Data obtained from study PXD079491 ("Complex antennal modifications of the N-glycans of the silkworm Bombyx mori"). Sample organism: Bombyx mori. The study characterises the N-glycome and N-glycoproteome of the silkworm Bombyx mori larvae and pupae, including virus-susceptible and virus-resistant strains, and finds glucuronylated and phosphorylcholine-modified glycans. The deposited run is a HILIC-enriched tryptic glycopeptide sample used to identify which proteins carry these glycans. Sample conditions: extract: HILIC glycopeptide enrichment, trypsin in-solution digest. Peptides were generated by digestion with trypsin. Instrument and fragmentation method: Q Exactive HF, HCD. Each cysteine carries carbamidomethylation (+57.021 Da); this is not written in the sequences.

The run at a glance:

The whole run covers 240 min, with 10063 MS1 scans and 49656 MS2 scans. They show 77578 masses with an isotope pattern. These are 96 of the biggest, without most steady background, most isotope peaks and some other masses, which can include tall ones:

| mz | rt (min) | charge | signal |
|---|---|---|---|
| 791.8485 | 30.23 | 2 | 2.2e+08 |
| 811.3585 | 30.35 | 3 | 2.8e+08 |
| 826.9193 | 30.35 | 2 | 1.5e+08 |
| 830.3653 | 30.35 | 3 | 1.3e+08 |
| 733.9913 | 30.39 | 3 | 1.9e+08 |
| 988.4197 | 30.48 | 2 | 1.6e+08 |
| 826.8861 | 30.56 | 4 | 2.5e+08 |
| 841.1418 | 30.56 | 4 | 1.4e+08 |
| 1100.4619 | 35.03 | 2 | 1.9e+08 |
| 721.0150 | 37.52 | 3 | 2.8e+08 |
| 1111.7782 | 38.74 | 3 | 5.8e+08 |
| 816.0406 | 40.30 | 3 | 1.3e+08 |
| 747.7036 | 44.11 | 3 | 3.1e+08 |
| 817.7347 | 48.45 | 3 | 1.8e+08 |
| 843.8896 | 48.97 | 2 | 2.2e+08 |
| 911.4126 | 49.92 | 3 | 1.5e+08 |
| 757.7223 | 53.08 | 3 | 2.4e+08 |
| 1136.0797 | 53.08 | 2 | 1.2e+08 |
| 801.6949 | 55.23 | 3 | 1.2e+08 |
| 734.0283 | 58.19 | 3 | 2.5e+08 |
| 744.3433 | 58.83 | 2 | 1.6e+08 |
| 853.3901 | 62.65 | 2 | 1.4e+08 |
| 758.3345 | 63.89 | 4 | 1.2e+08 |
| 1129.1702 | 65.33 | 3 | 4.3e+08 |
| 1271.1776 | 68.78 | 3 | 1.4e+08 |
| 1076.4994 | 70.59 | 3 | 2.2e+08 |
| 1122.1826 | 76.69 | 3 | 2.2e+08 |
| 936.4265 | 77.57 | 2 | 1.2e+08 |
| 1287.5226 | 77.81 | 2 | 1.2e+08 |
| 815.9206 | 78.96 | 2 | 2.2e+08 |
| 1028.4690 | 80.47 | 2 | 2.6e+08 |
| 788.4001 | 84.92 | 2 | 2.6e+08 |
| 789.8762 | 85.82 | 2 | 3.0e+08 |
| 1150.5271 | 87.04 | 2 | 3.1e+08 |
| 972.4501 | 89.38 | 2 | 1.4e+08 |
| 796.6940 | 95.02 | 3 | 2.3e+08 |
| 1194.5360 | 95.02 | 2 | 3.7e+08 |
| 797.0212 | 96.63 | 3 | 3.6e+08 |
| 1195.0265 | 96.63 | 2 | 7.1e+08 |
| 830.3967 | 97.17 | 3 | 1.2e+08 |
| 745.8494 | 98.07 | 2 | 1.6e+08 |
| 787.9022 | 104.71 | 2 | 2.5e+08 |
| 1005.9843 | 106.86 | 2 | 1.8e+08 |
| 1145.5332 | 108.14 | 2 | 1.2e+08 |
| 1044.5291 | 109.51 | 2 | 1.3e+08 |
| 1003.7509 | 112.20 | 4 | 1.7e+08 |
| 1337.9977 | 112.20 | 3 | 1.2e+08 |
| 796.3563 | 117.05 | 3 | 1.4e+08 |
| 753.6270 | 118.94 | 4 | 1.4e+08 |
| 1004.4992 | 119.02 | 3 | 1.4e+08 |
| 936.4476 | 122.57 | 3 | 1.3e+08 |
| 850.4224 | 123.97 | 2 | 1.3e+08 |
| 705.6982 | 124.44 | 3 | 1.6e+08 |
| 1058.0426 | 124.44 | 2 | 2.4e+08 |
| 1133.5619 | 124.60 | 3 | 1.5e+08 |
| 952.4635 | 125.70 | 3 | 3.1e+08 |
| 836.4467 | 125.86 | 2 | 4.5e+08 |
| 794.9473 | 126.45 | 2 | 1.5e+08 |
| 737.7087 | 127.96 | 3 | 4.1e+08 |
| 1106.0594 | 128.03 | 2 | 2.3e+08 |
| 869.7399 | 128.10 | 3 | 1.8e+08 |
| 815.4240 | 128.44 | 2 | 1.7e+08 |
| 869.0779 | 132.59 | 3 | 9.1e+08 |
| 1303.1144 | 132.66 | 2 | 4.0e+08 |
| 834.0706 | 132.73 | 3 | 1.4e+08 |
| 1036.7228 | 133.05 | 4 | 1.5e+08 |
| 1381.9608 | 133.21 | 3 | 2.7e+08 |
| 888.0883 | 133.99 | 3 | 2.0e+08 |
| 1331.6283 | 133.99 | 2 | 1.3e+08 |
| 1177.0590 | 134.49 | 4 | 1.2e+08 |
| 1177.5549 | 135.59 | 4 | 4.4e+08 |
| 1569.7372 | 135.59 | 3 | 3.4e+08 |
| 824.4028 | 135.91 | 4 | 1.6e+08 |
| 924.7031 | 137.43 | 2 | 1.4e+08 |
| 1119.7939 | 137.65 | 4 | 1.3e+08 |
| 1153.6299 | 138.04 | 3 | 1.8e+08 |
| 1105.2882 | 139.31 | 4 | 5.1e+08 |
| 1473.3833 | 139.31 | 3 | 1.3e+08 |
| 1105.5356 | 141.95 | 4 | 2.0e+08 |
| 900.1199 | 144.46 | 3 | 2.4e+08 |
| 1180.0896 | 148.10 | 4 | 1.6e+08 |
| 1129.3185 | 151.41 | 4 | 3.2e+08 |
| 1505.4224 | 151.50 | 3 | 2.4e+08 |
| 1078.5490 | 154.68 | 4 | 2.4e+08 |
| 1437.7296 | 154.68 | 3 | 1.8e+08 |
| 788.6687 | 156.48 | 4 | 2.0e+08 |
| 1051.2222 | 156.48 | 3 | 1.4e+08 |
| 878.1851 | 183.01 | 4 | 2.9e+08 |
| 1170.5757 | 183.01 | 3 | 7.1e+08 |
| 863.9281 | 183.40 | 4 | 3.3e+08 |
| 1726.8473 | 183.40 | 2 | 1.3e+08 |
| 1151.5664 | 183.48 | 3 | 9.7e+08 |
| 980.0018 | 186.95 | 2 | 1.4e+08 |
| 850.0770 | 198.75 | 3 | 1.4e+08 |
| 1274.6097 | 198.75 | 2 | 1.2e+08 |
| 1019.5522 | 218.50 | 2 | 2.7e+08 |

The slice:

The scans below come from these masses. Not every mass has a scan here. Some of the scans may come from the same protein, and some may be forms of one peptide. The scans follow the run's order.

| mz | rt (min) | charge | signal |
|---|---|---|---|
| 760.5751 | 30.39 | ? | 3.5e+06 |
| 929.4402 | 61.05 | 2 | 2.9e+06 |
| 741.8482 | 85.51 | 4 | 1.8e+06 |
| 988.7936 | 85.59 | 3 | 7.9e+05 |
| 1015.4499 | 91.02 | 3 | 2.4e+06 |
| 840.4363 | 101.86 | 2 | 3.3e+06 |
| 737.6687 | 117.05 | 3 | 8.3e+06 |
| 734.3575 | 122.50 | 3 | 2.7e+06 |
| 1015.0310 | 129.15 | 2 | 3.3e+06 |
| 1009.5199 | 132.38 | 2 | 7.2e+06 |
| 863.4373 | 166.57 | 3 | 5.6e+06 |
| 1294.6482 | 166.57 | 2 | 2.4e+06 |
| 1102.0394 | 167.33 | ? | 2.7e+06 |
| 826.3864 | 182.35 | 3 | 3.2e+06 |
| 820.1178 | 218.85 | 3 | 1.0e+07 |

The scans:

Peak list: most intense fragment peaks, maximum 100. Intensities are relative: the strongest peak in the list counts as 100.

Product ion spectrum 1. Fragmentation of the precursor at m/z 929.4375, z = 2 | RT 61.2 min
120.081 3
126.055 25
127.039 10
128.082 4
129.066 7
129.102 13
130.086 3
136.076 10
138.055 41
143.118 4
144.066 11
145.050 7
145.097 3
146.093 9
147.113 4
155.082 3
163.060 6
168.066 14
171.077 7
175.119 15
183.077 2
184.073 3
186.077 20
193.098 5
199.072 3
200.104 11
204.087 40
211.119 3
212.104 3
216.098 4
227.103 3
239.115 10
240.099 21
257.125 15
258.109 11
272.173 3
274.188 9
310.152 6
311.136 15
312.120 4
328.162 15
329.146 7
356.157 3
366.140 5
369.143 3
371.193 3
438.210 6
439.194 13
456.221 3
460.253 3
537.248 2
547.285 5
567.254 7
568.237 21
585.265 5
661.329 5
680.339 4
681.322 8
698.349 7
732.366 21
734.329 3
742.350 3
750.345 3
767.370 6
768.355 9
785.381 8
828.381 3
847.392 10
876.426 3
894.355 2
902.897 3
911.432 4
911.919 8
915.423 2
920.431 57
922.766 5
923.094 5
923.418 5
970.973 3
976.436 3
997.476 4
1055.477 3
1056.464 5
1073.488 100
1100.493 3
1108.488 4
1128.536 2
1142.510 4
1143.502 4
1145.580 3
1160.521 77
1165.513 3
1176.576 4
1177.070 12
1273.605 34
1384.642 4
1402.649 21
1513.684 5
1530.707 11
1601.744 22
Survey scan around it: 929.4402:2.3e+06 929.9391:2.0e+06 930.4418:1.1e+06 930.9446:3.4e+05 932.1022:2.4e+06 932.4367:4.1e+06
Assignments: y1+ = 175.119, int(QA) = 200.104, int(PE) = 227.103, b2-H2O+ = 239.115, b2-NH3+ = 240.099, b2+ = 257.125, int(QE) = 258.109, y2+ = 274.188, b3-H2O+ = 310.152, b3-NH3+ = 311.136, b3+ = 328.162, int(AQE) = 329.146, int(QEL) = 371.193, b4-H2O+ = 438.210, b4-NH3+ = 439.194, b4+ = 456.221, y4+ = 460.253, y10++ = 537.248, y5+ = 547.285, b5-H2O+ = 567.254, b5-NH3+ = 568.237, b5+ = 585.265, y6+ = 661.329, b6-H2O+ = 680.339, b6-NH3+ = 681.322, b6+ = 698.349, y7+ = 732.366, b7-H2O+ = 767.370, b7-NH3+ = 768.355, b7+ = 785.381, y8+ = 847.392, p-H2O++ = 920.431, y9+ = 976.436, y10-H2O+ = 1055.477, y10-NH3+ = 1056.464, y10+ = 1073.488, b10-H2O+ = 1108.488, y11-H2O+ = 1142.510, y11-NH3+ = 1143.502, y11+ = 1160.521, y12+ = 1273.605, y13-H2O+ = 1384.642, y13+ = 1402.649, y14-NH3+ = 1513.684, y14+ = 1530.707, y15+ = 1601.744
Likeliest peptide: QQAQELSPEDANSGEVR
Confidence: near certain, 99%

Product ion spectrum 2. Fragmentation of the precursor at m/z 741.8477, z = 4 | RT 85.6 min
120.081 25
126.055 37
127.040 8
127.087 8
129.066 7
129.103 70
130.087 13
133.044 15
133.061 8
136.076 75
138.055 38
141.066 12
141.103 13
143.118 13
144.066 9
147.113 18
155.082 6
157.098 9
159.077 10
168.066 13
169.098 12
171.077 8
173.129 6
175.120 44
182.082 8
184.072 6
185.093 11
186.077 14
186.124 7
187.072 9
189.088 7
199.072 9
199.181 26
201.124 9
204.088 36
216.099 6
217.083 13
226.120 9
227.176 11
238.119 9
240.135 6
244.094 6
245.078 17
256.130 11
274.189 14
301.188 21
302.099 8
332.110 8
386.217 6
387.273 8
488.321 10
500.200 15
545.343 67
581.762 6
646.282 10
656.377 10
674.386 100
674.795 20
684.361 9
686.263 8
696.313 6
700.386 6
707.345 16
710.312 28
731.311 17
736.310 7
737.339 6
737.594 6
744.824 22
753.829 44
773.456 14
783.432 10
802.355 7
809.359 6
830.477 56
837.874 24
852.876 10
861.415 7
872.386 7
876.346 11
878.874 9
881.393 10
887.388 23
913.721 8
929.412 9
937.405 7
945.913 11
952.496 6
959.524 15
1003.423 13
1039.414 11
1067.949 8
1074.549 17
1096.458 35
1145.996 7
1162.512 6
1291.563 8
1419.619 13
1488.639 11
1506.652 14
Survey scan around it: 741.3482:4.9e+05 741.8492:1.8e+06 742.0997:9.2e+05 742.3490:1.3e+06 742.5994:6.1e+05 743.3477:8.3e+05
Assignments: int(AG) = 129.066, int(GV-CO) = 129.103, int(AS-H2O) = 141.066, int(PA-CO) = 141.103, int(GV) = 157.098, int(AS) = 159.077, int(PA) = 169.098, y1+ = 175.120, int(SP) = 185.093, int(EG) = 187.072, int(SE-CO) = 189.088, int(SE-H2O) = 199.072, a2+ = 199.181, int(AGS) = 216.099, int(SE) = 217.083, b2+ = 227.176, int(ASP-H2O) = 238.119, int(DE) = 245.078, int(ASP) = 256.130, y2+ = 274.189, int(DEG) = 302.099, int(SED) = 332.110, y3+ = 387.273, y4+ = 488.321, int(PASED) = 500.200, y5+ = 545.343, b11++ = 581.762, b12++ = 646.282, y6-H2O+ = 656.377, y6+ = 674.386, b13++ = 674.795, b14++ = 710.312, b22+++ = 731.311, p-H2O++++ = 737.339, p-NH3++++ = 737.594, b15-H2O++ = 744.824, b15++ = 753.829, y7+ = 773.456, b16++ = 802.355, y8+ = 830.477, b17++ = 837.874, b18-H2O++ = 872.386, b18++ = 881.393, b19++ = 945.913, y9+ = 959.524, b20++ = 1003.423, b21++ = 1067.949, y10+ = 1074.549, b22++ = 1096.458, b23++ = 1145.996, b11+ = 1162.512, b12+ = 1291.563, b14+ = 1419.619, b15-H2O+ = 1488.639, b15+ = 1506.652
Likeliest peptide: LIAGSHHSDDEEGASPASEDEGVEGTLVR
Confidence: near certain, 99%

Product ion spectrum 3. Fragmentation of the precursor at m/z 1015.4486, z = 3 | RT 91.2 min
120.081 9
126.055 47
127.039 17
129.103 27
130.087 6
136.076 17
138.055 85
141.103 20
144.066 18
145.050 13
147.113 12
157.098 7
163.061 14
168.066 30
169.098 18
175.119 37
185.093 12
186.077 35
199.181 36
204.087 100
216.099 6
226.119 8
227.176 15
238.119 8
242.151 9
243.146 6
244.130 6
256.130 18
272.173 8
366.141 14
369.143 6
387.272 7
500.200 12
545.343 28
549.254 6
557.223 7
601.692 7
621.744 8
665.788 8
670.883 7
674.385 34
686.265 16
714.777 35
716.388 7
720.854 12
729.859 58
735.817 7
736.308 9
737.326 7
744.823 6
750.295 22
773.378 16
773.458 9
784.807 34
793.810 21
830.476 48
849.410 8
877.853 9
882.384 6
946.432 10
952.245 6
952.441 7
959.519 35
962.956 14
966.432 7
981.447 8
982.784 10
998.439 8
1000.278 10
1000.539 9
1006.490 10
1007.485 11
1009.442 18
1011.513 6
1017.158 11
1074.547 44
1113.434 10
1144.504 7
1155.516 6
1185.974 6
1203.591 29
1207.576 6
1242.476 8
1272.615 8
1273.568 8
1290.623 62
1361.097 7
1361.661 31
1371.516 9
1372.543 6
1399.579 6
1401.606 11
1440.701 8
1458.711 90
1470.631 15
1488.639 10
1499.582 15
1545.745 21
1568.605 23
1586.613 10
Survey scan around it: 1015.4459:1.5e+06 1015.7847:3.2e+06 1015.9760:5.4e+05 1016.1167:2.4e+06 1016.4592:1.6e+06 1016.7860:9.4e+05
Against scan 2, this peptide measures about 79.96 Da heavier. Recurring here: that scan's y1+, y3+, y5+, y6+, y7+, y8+, y9+ and y10+. Shifted by that mass, divided by the ion's charge: scan 2's b11+ to 1242.476, b11++ to 621.744, b12+ to 1371.516, b12++ to 686.265, b13++ to 714.777.
Assignments: int(GV-CO) = 129.103, int(PA-CO) = 141.103, int(GV) = 157.098, int(PA) = 169.098, y1+ = 175.119, int(SP) = 185.093, a2+ = 199.181, int(AGS) = 216.099, b2+ = 227.176, int(ASP-H2O) = 238.119, int(IAG) = 242.151, int(ASP) = 256.130, y3+ = 387.272, int(PASED) = 500.200, y5+ = 545.343, b10++ = 557.223, b11++ = 621.744, b13-H3PO4++ = 665.788, y6+ = 674.385, b12++ = 686.265, b13++ = 714.777, b7+ = 716.388, y14-H2O++ = 720.854, y14++ = 729.859, b15-H3PO4++ = 744.823, b14++ = 750.295, y15++ = 773.378, y7+ = 773.458, b15-H2O++ = 784.807, b15++ = 793.810, y8+ = 830.476, b17++ = 877.853, y9+ = 959.519, p-H3PO4+++ = 982.784, p-H2O+++ = 1009.442, y10+ = 1074.547, b10+ = 1113.434, b11-H3PO4+ = 1144.504, b23++ = 1185.974, y11+ = 1203.591, b11+ = 1242.476, y12-H2O+ = 1272.615, y12+ = 1290.623, y13+ = 1361.661, b12+ = 1371.516, b14-H3PO4+ = 1401.606, y14-H2O+ = 1440.701, y14+ = 1458.711, b15-H3PO4+ = 1488.639, b14+ = 1499.582, y15+ = 1545.745, b15-H2O+ = 1568.605, b15+ = 1586.613
Likeliest peptide: LIAGSHHS[Phospho]DDEEGASPASEDEGVEGTLVR
Confidence: very likely, 90%
Other candidates: LIAGS[Phospho]HHSDDEEGASPASEDEGVEGTLVR (long shot, 10%)

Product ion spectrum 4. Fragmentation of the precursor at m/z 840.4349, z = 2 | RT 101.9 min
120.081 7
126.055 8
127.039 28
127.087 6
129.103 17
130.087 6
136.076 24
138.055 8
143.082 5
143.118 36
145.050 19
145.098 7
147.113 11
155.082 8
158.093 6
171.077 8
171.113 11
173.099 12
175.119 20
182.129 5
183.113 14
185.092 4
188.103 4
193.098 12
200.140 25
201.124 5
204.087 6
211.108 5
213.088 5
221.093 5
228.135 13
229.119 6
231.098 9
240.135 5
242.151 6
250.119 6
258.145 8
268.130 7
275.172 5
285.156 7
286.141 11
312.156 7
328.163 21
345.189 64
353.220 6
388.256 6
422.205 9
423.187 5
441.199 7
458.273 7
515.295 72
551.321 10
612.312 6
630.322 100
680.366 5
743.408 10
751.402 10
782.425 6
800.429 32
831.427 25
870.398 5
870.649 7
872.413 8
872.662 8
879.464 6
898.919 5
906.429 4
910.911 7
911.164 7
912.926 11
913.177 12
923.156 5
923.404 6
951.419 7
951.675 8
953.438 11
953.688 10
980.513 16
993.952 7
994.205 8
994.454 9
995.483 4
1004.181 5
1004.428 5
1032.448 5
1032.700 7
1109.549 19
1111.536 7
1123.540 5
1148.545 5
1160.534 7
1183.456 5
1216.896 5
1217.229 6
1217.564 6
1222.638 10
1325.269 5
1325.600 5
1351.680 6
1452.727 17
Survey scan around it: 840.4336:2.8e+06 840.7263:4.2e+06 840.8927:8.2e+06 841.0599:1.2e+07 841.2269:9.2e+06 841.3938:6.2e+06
Assignments: y1-H2O+ = 129.103, y1-NH3+ = 130.087, Y immonium = 136.076, y1+ = 147.113, a2+ = 200.140, b2-NH3+ = 211.108, b2+ = 228.135, y2-NH3+ = 258.145, y2+ = 275.172, b3-NH3+ = 312.156, y3+ = 388.256, b4-NH3+ = 441.199, y4+ = 551.321, y5+ = 680.366, y6+ = 751.402, p-H2O++ = 831.427, y7+ = 879.464, y8+ = 980.513, y9+ = 1109.549, b10-H2O+ = 1111.536, y10+ = 1222.638, y11+ = 1351.680, y12+ = 1452.727
Likeliest peptide: QVTELETQAEYLQK
Confidence: near certain, 99%

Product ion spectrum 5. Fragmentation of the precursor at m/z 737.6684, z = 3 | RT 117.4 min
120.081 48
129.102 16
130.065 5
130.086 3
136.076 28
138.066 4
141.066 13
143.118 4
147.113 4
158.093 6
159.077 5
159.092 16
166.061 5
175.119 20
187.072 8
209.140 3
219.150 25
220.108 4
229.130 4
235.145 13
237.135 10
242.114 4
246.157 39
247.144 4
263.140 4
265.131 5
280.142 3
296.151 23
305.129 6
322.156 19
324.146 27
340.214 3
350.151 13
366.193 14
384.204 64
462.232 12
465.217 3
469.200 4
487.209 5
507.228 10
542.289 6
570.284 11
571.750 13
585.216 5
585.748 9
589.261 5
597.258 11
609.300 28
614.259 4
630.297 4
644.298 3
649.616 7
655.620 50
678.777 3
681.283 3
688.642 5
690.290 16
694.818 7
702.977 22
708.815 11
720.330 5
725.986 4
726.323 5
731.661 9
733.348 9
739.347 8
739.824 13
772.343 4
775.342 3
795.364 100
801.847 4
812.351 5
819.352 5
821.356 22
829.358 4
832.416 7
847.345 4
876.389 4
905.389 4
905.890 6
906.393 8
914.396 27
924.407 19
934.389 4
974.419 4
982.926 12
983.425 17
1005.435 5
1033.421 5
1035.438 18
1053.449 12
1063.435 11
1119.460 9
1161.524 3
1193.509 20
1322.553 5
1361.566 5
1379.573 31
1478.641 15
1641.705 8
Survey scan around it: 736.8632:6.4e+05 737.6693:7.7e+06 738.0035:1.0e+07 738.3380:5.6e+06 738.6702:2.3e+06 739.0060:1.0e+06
Assignments: none made
Likeliest peptide: no reliable match

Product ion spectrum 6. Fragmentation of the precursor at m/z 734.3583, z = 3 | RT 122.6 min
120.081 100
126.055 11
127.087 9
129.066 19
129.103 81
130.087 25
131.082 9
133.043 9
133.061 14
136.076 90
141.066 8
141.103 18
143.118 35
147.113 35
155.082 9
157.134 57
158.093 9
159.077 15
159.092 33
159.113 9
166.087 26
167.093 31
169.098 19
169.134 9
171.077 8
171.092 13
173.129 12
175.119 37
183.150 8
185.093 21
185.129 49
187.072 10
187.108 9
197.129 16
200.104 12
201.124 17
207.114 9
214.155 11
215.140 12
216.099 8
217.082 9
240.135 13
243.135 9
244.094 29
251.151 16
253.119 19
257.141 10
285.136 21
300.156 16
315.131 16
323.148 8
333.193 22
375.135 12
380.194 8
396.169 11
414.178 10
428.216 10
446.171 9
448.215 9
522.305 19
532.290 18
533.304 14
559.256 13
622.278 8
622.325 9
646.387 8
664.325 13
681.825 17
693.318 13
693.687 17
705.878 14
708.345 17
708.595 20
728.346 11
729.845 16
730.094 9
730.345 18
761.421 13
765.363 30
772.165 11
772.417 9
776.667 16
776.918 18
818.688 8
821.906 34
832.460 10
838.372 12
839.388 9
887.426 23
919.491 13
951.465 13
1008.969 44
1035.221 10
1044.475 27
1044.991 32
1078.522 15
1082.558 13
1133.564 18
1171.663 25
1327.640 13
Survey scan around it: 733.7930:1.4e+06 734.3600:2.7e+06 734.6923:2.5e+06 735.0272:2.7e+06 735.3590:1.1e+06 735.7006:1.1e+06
Assignments: y1-H2O+ = 129.103, y1-NH3+ = 130.087, y1+ = 147.113, a2+ = 157.134, W immonium = 159.092, b2+ = 185.129, b3+ = 300.156, int(ADQ) = 315.131, y2+ = 333.193, int(DQM) = 375.135, b4+ = 428.216, int(ADQM) = 446.171, y4+ = 532.290, b5+ = 559.256, y12++ = 664.325, p-H2O+++ = 728.346, y13++ = 729.845, y13++ M+1 = 730.345, y14++ = 765.363, y15++ = 821.906, y16++ = 887.426, y18++ = 1008.969, y10+ = 1133.564, y12+ = 1327.640
Likeliest peptide: IADQMIAMGHSDNATIAQWK
Confidence: near certain, 99%

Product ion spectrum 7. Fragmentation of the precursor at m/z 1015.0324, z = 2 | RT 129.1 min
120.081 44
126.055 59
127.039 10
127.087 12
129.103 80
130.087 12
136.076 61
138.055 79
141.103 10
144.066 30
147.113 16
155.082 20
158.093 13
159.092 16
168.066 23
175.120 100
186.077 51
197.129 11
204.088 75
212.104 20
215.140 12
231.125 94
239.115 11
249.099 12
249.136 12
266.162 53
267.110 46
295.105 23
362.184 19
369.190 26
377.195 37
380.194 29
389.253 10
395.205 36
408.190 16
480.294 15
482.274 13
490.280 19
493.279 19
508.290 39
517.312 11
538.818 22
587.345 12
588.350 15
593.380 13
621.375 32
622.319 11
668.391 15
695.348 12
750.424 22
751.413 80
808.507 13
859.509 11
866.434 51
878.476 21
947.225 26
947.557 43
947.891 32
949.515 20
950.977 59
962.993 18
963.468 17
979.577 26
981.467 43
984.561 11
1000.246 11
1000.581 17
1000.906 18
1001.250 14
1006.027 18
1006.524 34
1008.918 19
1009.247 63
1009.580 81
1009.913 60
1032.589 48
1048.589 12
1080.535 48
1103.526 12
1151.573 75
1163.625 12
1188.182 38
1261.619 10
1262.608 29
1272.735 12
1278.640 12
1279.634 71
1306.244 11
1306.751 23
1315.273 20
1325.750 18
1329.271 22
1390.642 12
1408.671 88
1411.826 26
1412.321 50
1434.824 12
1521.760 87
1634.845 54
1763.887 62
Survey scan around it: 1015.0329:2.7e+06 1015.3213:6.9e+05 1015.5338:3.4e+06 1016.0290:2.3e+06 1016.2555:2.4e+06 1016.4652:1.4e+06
Assignments: Y immonium = 136.076, y1-NH3+ = 158.093, y1+ = 175.120, int(TI-H2O) = 197.129, int(TI) = 215.140, int(HE-CO) = 239.115, int(HE-H2O) = 249.099, b2-NH3+ = 249.136, b2+ = 266.162, int(HE) = 267.110, int(HEI-H2O) = 362.184, b3-H2O+ = 377.195, int(HEI) = 380.194, y3+ = 389.253, b3+ = 395.205, a4+ = 480.294, b4-H2O+ = 490.280, int(HEIL) = 493.279, b4+ = 508.290, y4+ = 517.312, y5+ = 588.350, a5+ = 593.380, b5+ = 621.375, b6+ = 750.424, y6+ = 751.413, y7+ = 866.434, b7+ = 878.476, b8+ = 949.515, y16++ = 950.977, y8+ = 981.467, p-H2O++ = 1006.027, p-H2O++ M+1 = 1006.524, b9+ = 1048.589, y9+ = 1080.535, y10+ = 1151.573, b11-NH3+ = 1261.619, y11-NH3+ = 1262.608, b11+ = 1278.640, y11+ = 1279.634, y12+ = 1408.671, y13+ = 1521.760, y14+ = 1634.845, y15+ = 1763.887
Likeliest peptide: KHEILEQAVDDYAQTIR
Confidence: near certain, 99%

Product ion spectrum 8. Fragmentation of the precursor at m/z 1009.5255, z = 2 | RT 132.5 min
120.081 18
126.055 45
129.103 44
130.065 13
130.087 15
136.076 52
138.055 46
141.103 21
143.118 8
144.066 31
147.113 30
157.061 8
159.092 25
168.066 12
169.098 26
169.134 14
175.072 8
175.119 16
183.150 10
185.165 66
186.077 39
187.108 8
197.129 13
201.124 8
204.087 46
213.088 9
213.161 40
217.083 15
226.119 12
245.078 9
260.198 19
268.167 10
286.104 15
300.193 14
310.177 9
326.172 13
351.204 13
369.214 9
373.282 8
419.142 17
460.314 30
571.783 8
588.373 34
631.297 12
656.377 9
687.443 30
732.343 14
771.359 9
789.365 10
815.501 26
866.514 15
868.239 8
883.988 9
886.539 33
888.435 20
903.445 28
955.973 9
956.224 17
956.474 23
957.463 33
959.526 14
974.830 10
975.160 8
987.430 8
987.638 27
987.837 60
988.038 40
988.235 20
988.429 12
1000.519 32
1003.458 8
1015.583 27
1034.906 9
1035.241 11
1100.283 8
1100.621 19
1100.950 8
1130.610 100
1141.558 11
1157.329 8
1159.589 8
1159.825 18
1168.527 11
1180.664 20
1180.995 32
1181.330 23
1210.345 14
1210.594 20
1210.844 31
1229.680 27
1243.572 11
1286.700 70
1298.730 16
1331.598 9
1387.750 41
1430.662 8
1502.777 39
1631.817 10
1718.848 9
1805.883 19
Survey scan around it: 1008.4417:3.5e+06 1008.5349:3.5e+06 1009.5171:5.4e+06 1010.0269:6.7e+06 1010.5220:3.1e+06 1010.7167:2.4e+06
Assignments: y1-H2O+ = 129.103, y1-NH3+ = 130.087, y1+ = 147.113, int(SS-H2O) = 157.061, int(VS-H2O) = 169.098, int(SS) = 175.072, a2+ = 185.165, int(VS) = 187.108, int(SL) = 201.124, b2+ = 213.161, int(SE) = 217.083, int(ED) = 245.078, y2+ = 260.198, b3+ = 300.193, b4-H2O+ = 369.214, y3+ = 373.282, int(SSED) = 419.142, y4+ = 460.314, y5+ = 588.373, b6+ = 631.297, y6+ = 687.443, b7+ = 732.343, b8-H2O+ = 771.359, b8+ = 789.365, y7+ = 815.501, y8+ = 886.539, b9+ = 888.435, y17++ = 903.445, p-H2O++ = 1000.519, b10+ = 1003.458, y9+ = 1015.583, y10+ = 1130.610, y11+ = 1229.680, y12+ = 1286.700, b13+ = 1331.598, y13+ = 1387.750, b14+ = 1430.662, y14+ = 1502.777, y15+ = 1631.817, y16+ = 1718.848, y17+ = 1805.883
Likeliest peptide: LVSSEDTGVDEAQVQSLLK
Confidence: near certain, 99%

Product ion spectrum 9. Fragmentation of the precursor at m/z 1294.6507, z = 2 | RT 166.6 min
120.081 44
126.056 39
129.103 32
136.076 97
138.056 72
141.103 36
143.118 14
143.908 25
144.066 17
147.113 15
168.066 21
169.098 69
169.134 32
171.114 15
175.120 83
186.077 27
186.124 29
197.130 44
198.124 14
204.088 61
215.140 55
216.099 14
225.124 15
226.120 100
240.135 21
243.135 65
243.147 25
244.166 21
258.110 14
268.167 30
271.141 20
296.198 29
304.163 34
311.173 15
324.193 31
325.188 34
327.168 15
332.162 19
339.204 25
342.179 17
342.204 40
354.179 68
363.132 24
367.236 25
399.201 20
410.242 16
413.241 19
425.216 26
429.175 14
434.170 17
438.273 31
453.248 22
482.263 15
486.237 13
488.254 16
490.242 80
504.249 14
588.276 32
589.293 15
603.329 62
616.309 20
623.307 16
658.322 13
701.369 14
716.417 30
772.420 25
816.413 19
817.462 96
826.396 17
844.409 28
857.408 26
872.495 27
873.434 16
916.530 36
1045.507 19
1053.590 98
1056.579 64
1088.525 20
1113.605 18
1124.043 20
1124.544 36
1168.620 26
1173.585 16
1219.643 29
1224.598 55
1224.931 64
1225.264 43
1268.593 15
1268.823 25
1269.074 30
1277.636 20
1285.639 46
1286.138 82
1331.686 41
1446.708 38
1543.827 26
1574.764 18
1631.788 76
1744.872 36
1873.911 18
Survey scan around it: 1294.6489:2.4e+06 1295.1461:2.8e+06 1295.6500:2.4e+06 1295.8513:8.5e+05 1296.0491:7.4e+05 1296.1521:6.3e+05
Assignments: Y immonium = 136.076, int(VA-CO) = 143.118, int(VA) = 171.114, y1+ = 175.120, a2+ = 215.140, int(SQ) = 216.099, b2-H2O+ = 225.124, b2+ = 243.135, int(QE) = 258.110, y2+ = 304.163, b3-H2O+ = 324.193, b3+ = 342.204, b4+ = 413.241, b5-H2O+ = 482.263, y3+ = 490.242, y4+ = 603.329, y5+ = 716.417, a8+ = 816.413, y6+ = 817.462, b8-H2O+ = 826.396, b8+ = 844.409, y7+ = 916.530, y8+ = 1053.590, y18++ = 1088.525, y19++ = 1124.043, y19++ M+1 = 1124.544, y9+ = 1168.620, y20++ = 1173.585, p-H2O++ = 1285.639, p-NH3++ = 1286.138, y10+ = 1331.686, y11+ = 1446.708, y12+ = 1574.764, y13+ = 1631.788, y14+ = 1744.872, y15+ = 1873.911
Likeliest peptide: ELVASSQELGQDYDHVTLLWER
Confidence: near certain, 99%

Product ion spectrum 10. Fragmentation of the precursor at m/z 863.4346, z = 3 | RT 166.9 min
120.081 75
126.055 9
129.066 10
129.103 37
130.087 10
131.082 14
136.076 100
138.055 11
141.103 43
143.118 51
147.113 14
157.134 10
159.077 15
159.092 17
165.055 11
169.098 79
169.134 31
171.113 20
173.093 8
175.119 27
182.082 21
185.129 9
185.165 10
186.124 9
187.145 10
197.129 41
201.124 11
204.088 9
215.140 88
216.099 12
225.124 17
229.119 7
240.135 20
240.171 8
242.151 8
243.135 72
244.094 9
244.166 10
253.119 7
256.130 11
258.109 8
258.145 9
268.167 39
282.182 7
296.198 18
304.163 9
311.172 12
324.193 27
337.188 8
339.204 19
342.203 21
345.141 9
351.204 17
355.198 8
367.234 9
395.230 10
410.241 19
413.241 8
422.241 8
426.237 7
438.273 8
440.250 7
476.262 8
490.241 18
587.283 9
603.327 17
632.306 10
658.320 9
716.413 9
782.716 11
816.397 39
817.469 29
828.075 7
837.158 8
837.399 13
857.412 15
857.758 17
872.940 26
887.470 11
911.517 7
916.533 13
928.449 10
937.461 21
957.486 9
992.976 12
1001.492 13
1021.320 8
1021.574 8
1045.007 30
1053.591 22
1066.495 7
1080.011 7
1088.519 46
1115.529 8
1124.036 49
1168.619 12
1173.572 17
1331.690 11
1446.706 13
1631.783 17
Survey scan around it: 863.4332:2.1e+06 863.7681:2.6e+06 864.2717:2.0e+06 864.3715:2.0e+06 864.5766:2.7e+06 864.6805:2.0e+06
Same neutral mass as scan 9, in a different charge state and at about the same time. Shared peaks include scan 9's y8+, y9+, y10+, y11+, y13+, y18++, y19++ and y20++.
Assignments: int(AS-CO) = 131.082, Y immonium = 136.076, int(VA-CO) = 143.118, int(AS) = 159.077, W immonium = 159.092, int(VA) = 171.113, y1+ = 175.119, int(VT) = 201.124, a2+ = 215.140, int(SQ) = 216.099, b2-H2O+ = 225.124, int(VAS-H2O) = 240.135, b2+ = 243.135, int(QD) = 244.094, int(QE) = 258.109, int(VAS) = 258.145, y2+ = 304.163, b3-H2O+ = 324.193, b3+ = 342.203, int(SQE) = 345.141, b4-H2O+ = 395.230, b4+ = 413.241, y3+ = 490.241, y4+ = 603.327, y5+ = 716.413, y20+++ = 782.716, y13++ = 816.397, y6+ = 817.469, p-NH3+++ = 857.758, y14++ = 872.940, y7+ = 916.533, y15-H2O++ = 928.449, y15++ = 937.461, b9+ = 957.486, y16-NH3++ = 992.976, y16++ = 1001.492, y17++ = 1045.007, y8+ = 1053.591, y18-NH3++ = 1080.011, y18++ = 1088.519, y19-NH3++ = 1115.529, y19++ = 1124.036, y9+ = 1168.619, y20++ = 1173.572, y10+ = 1331.690, y11+ = 1446.706, y13+ = 1631.783
Likeliest peptide: ELVASSQELGQDYDHVTLLWER
Confidence: near certain, 99%

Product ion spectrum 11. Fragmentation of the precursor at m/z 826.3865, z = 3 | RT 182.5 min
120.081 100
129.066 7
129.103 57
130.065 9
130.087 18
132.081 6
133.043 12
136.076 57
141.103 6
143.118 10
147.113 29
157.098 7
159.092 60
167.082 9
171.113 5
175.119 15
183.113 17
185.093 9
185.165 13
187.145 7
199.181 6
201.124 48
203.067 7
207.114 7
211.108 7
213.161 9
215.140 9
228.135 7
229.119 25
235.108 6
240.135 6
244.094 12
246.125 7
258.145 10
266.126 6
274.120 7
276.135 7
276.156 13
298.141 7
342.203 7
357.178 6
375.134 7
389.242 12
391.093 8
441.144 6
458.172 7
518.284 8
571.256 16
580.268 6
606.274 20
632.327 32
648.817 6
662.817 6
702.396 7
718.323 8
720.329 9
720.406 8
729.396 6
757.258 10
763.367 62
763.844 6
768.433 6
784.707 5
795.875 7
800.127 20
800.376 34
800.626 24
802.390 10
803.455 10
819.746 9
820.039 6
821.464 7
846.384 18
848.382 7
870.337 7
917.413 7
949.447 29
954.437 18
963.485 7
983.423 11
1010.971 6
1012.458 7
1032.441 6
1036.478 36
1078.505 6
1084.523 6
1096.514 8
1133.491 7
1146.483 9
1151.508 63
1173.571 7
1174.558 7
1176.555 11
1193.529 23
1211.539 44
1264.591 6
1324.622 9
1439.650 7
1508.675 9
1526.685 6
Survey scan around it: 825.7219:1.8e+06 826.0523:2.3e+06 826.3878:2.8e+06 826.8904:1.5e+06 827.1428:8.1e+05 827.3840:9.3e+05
Assignments: y1-H2O+ = 129.103, y1-NH3+ = 130.087, C(cam) immonium = 133.043, y1+ = 147.113, W immonium = 159.092, int(VL-CO) = 185.165, a2+ = 201.124, int(DS) = 203.067, b2-H2O+ = 211.108, int(VL) = 213.161, b2+ = 229.119, int(NE) = 244.094, int(SW-CO) = 246.125, y2-H2O+ = 258.145, int(HQ) = 266.126, int(SW) = 274.120, y2+ = 276.156, b3+ = 342.203, int(NEL) = 357.178, int(MNE) = 375.134, y3+ = 389.242, int(CDD) = 391.093, y4+ = 518.284, b10++ = 606.274, y5+ = 632.327, b11++ = 662.817, b6-H2O+ = 702.396, b12++ = 720.329, b6+ = 720.406, y6+ = 763.367, b13++ = 763.844, p-NH3+++ = 820.039, y7+ = 949.447, y8+ = 1036.478, b9-H2O+ = 1078.505, b9+ = 1096.514, y9-H2O+ = 1133.491, y9+ = 1151.508, b10-H2O+ = 1193.529, b10+ = 1211.539, y10+ = 1264.591, b11+ = 1324.622, b12+ = 1439.650, b13-H2O+ = 1508.675, b13+ = 1526.685
Likeliest peptide: EVLLHQTCDDIDSWMNELEK as its M+2 isotope
Confidence: near certain, 99%

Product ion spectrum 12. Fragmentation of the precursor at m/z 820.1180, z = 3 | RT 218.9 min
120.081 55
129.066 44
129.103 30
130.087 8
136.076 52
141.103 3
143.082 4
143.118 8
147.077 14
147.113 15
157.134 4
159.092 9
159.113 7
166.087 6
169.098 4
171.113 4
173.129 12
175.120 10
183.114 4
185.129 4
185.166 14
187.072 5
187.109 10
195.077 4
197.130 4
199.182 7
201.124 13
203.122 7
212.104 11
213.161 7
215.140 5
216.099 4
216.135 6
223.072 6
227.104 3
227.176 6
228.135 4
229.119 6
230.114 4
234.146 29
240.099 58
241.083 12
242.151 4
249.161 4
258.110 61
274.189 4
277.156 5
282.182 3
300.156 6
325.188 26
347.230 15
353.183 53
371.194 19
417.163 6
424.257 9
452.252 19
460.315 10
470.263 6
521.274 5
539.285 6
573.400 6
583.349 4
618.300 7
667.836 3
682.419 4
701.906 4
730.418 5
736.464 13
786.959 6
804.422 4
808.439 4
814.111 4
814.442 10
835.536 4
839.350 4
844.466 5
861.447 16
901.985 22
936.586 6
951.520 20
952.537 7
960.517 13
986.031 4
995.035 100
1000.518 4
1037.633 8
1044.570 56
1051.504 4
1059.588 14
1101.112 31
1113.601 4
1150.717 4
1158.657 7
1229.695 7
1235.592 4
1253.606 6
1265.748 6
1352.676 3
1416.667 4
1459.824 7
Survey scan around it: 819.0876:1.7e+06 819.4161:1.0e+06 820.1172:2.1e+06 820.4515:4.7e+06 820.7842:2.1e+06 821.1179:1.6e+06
Assignments: y1-H2O+ = 129.103, y1-NH3+ = 130.087, Y immonium = 136.076, int(IG-CO) = 143.118, y1+ = 147.113, int(VS-CO) = 159.113, int(VS-H2O) = 169.098, int(IG) = 171.113, int(TV-CO) = 173.129, int(TV-H2O) = 183.114, int(IV-CO) = 185.166, int(VS) = 187.109, int(LT-H2O) = 197.130, int(LL-CO) = 199.182, int(TV) = 201.124, int(IV) = 213.161, int(LT) = 215.140, y2-H2O+ = 216.135, int(LL) = 227.176, int(DI) = 229.119, a2+ = 230.114, y2+ = 234.146, b2-H2O+ = 240.099, b2-NH3+ = 241.083, int(QI) = 242.151, int(YL-CO) = 249.161, b2+ = 258.110, int(YL) = 277.156, y3+ = 347.230, b3-H2O+ = 353.183, b3+ = 371.194, int(SVDD) = 417.163, b4-H2O+ = 452.252, y4+ = 460.315, b4+ = 470.263, b5-H2O+ = 539.285, y5+ = 573.400, y12++ = 701.906, y13++ = 730.418, y6+ = 736.464, y14++ = 786.959, p-H2O+++ = 814.111, p-NH3+++ = 814.442, y7+ = 835.536, y15++ = 844.466, y16++ = 901.985, y8+ = 936.586, y17++ = 951.520, y18-H2O++ = 986.031, y18++ = 995.035, y9+ = 1037.633, y19++ = 1044.570, y20++ = 1101.112, y10+ = 1150.717, y11+ = 1265.748, y13+ = 1459.824
Likeliest peptide: EQIVSVDDIGHDLTTVYLLISK
Confidence: near certain, 99%

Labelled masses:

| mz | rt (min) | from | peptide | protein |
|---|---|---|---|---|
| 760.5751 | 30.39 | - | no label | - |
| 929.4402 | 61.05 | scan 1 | QQAQELSPEDANSGEVR | Spectrin beta chain (A0A8R2R021) |
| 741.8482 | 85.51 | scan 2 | LIAGSHHSDDEEGASPASEDEGVEGTLVR | Spectrin beta chain (A0A8R2R021) |
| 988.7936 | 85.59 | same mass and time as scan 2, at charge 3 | LIAGSHHSDDEEGASPASEDEGVEGTLVR | Spectrin beta chain (A0A8R2R021) |
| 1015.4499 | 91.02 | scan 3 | LIAGSHHS[Phospho]DDEEGASPASEDEGVEGTLVR (site uncertain) | Spectrin beta chain (A0A8R2R021) |
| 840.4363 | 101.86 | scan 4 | QVTELETQAEYLQK | Spectrin beta chain (A0A8R2R021) |
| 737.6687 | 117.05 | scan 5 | no label | - |
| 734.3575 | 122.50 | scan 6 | IADQMIAMGHSDNATIAQWK | Spectrin beta chain (A0A8R2R021) |
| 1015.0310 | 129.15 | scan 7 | KHEILEQAVDDYAQTIR | Spectrin beta chain (A0A8R2R021) |
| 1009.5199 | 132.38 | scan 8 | LVSSEDTGVDEAQVQSLLK | Spectrin beta chain (A0A8R2R021) |
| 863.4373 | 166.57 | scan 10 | ELVASSQELGQDYDHVTLLWER | Spectrin beta chain (A0A8R2R021) |
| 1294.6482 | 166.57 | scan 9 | ELVASSQELGQDYDHVTLLWER | Spectrin beta chain (A0A8R2R021) |
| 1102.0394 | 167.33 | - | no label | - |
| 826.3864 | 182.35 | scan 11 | EVLLHQTCDDIDSWMNELEK as its M+2 isotope | Spectrin beta chain (A0A8R2R021) |
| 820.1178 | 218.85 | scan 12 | EQIVSVDDIGHDLTTVYLLISK | Spectrin beta chain (A0A8R2R021) |

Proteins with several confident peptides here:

- Scans 1, 2, 3, 4, 6, 7, 8, 9, 10, 11 and 12: 9 peptides of Spectrin beta chain (A0A8R2R021). These scans cover residues 655-676, 763-781, 802-818, 1382-1401, 1435-1448, 1633-1649, 1718-1739, 1761-1780 and 2233-2261 of its 2403 residues.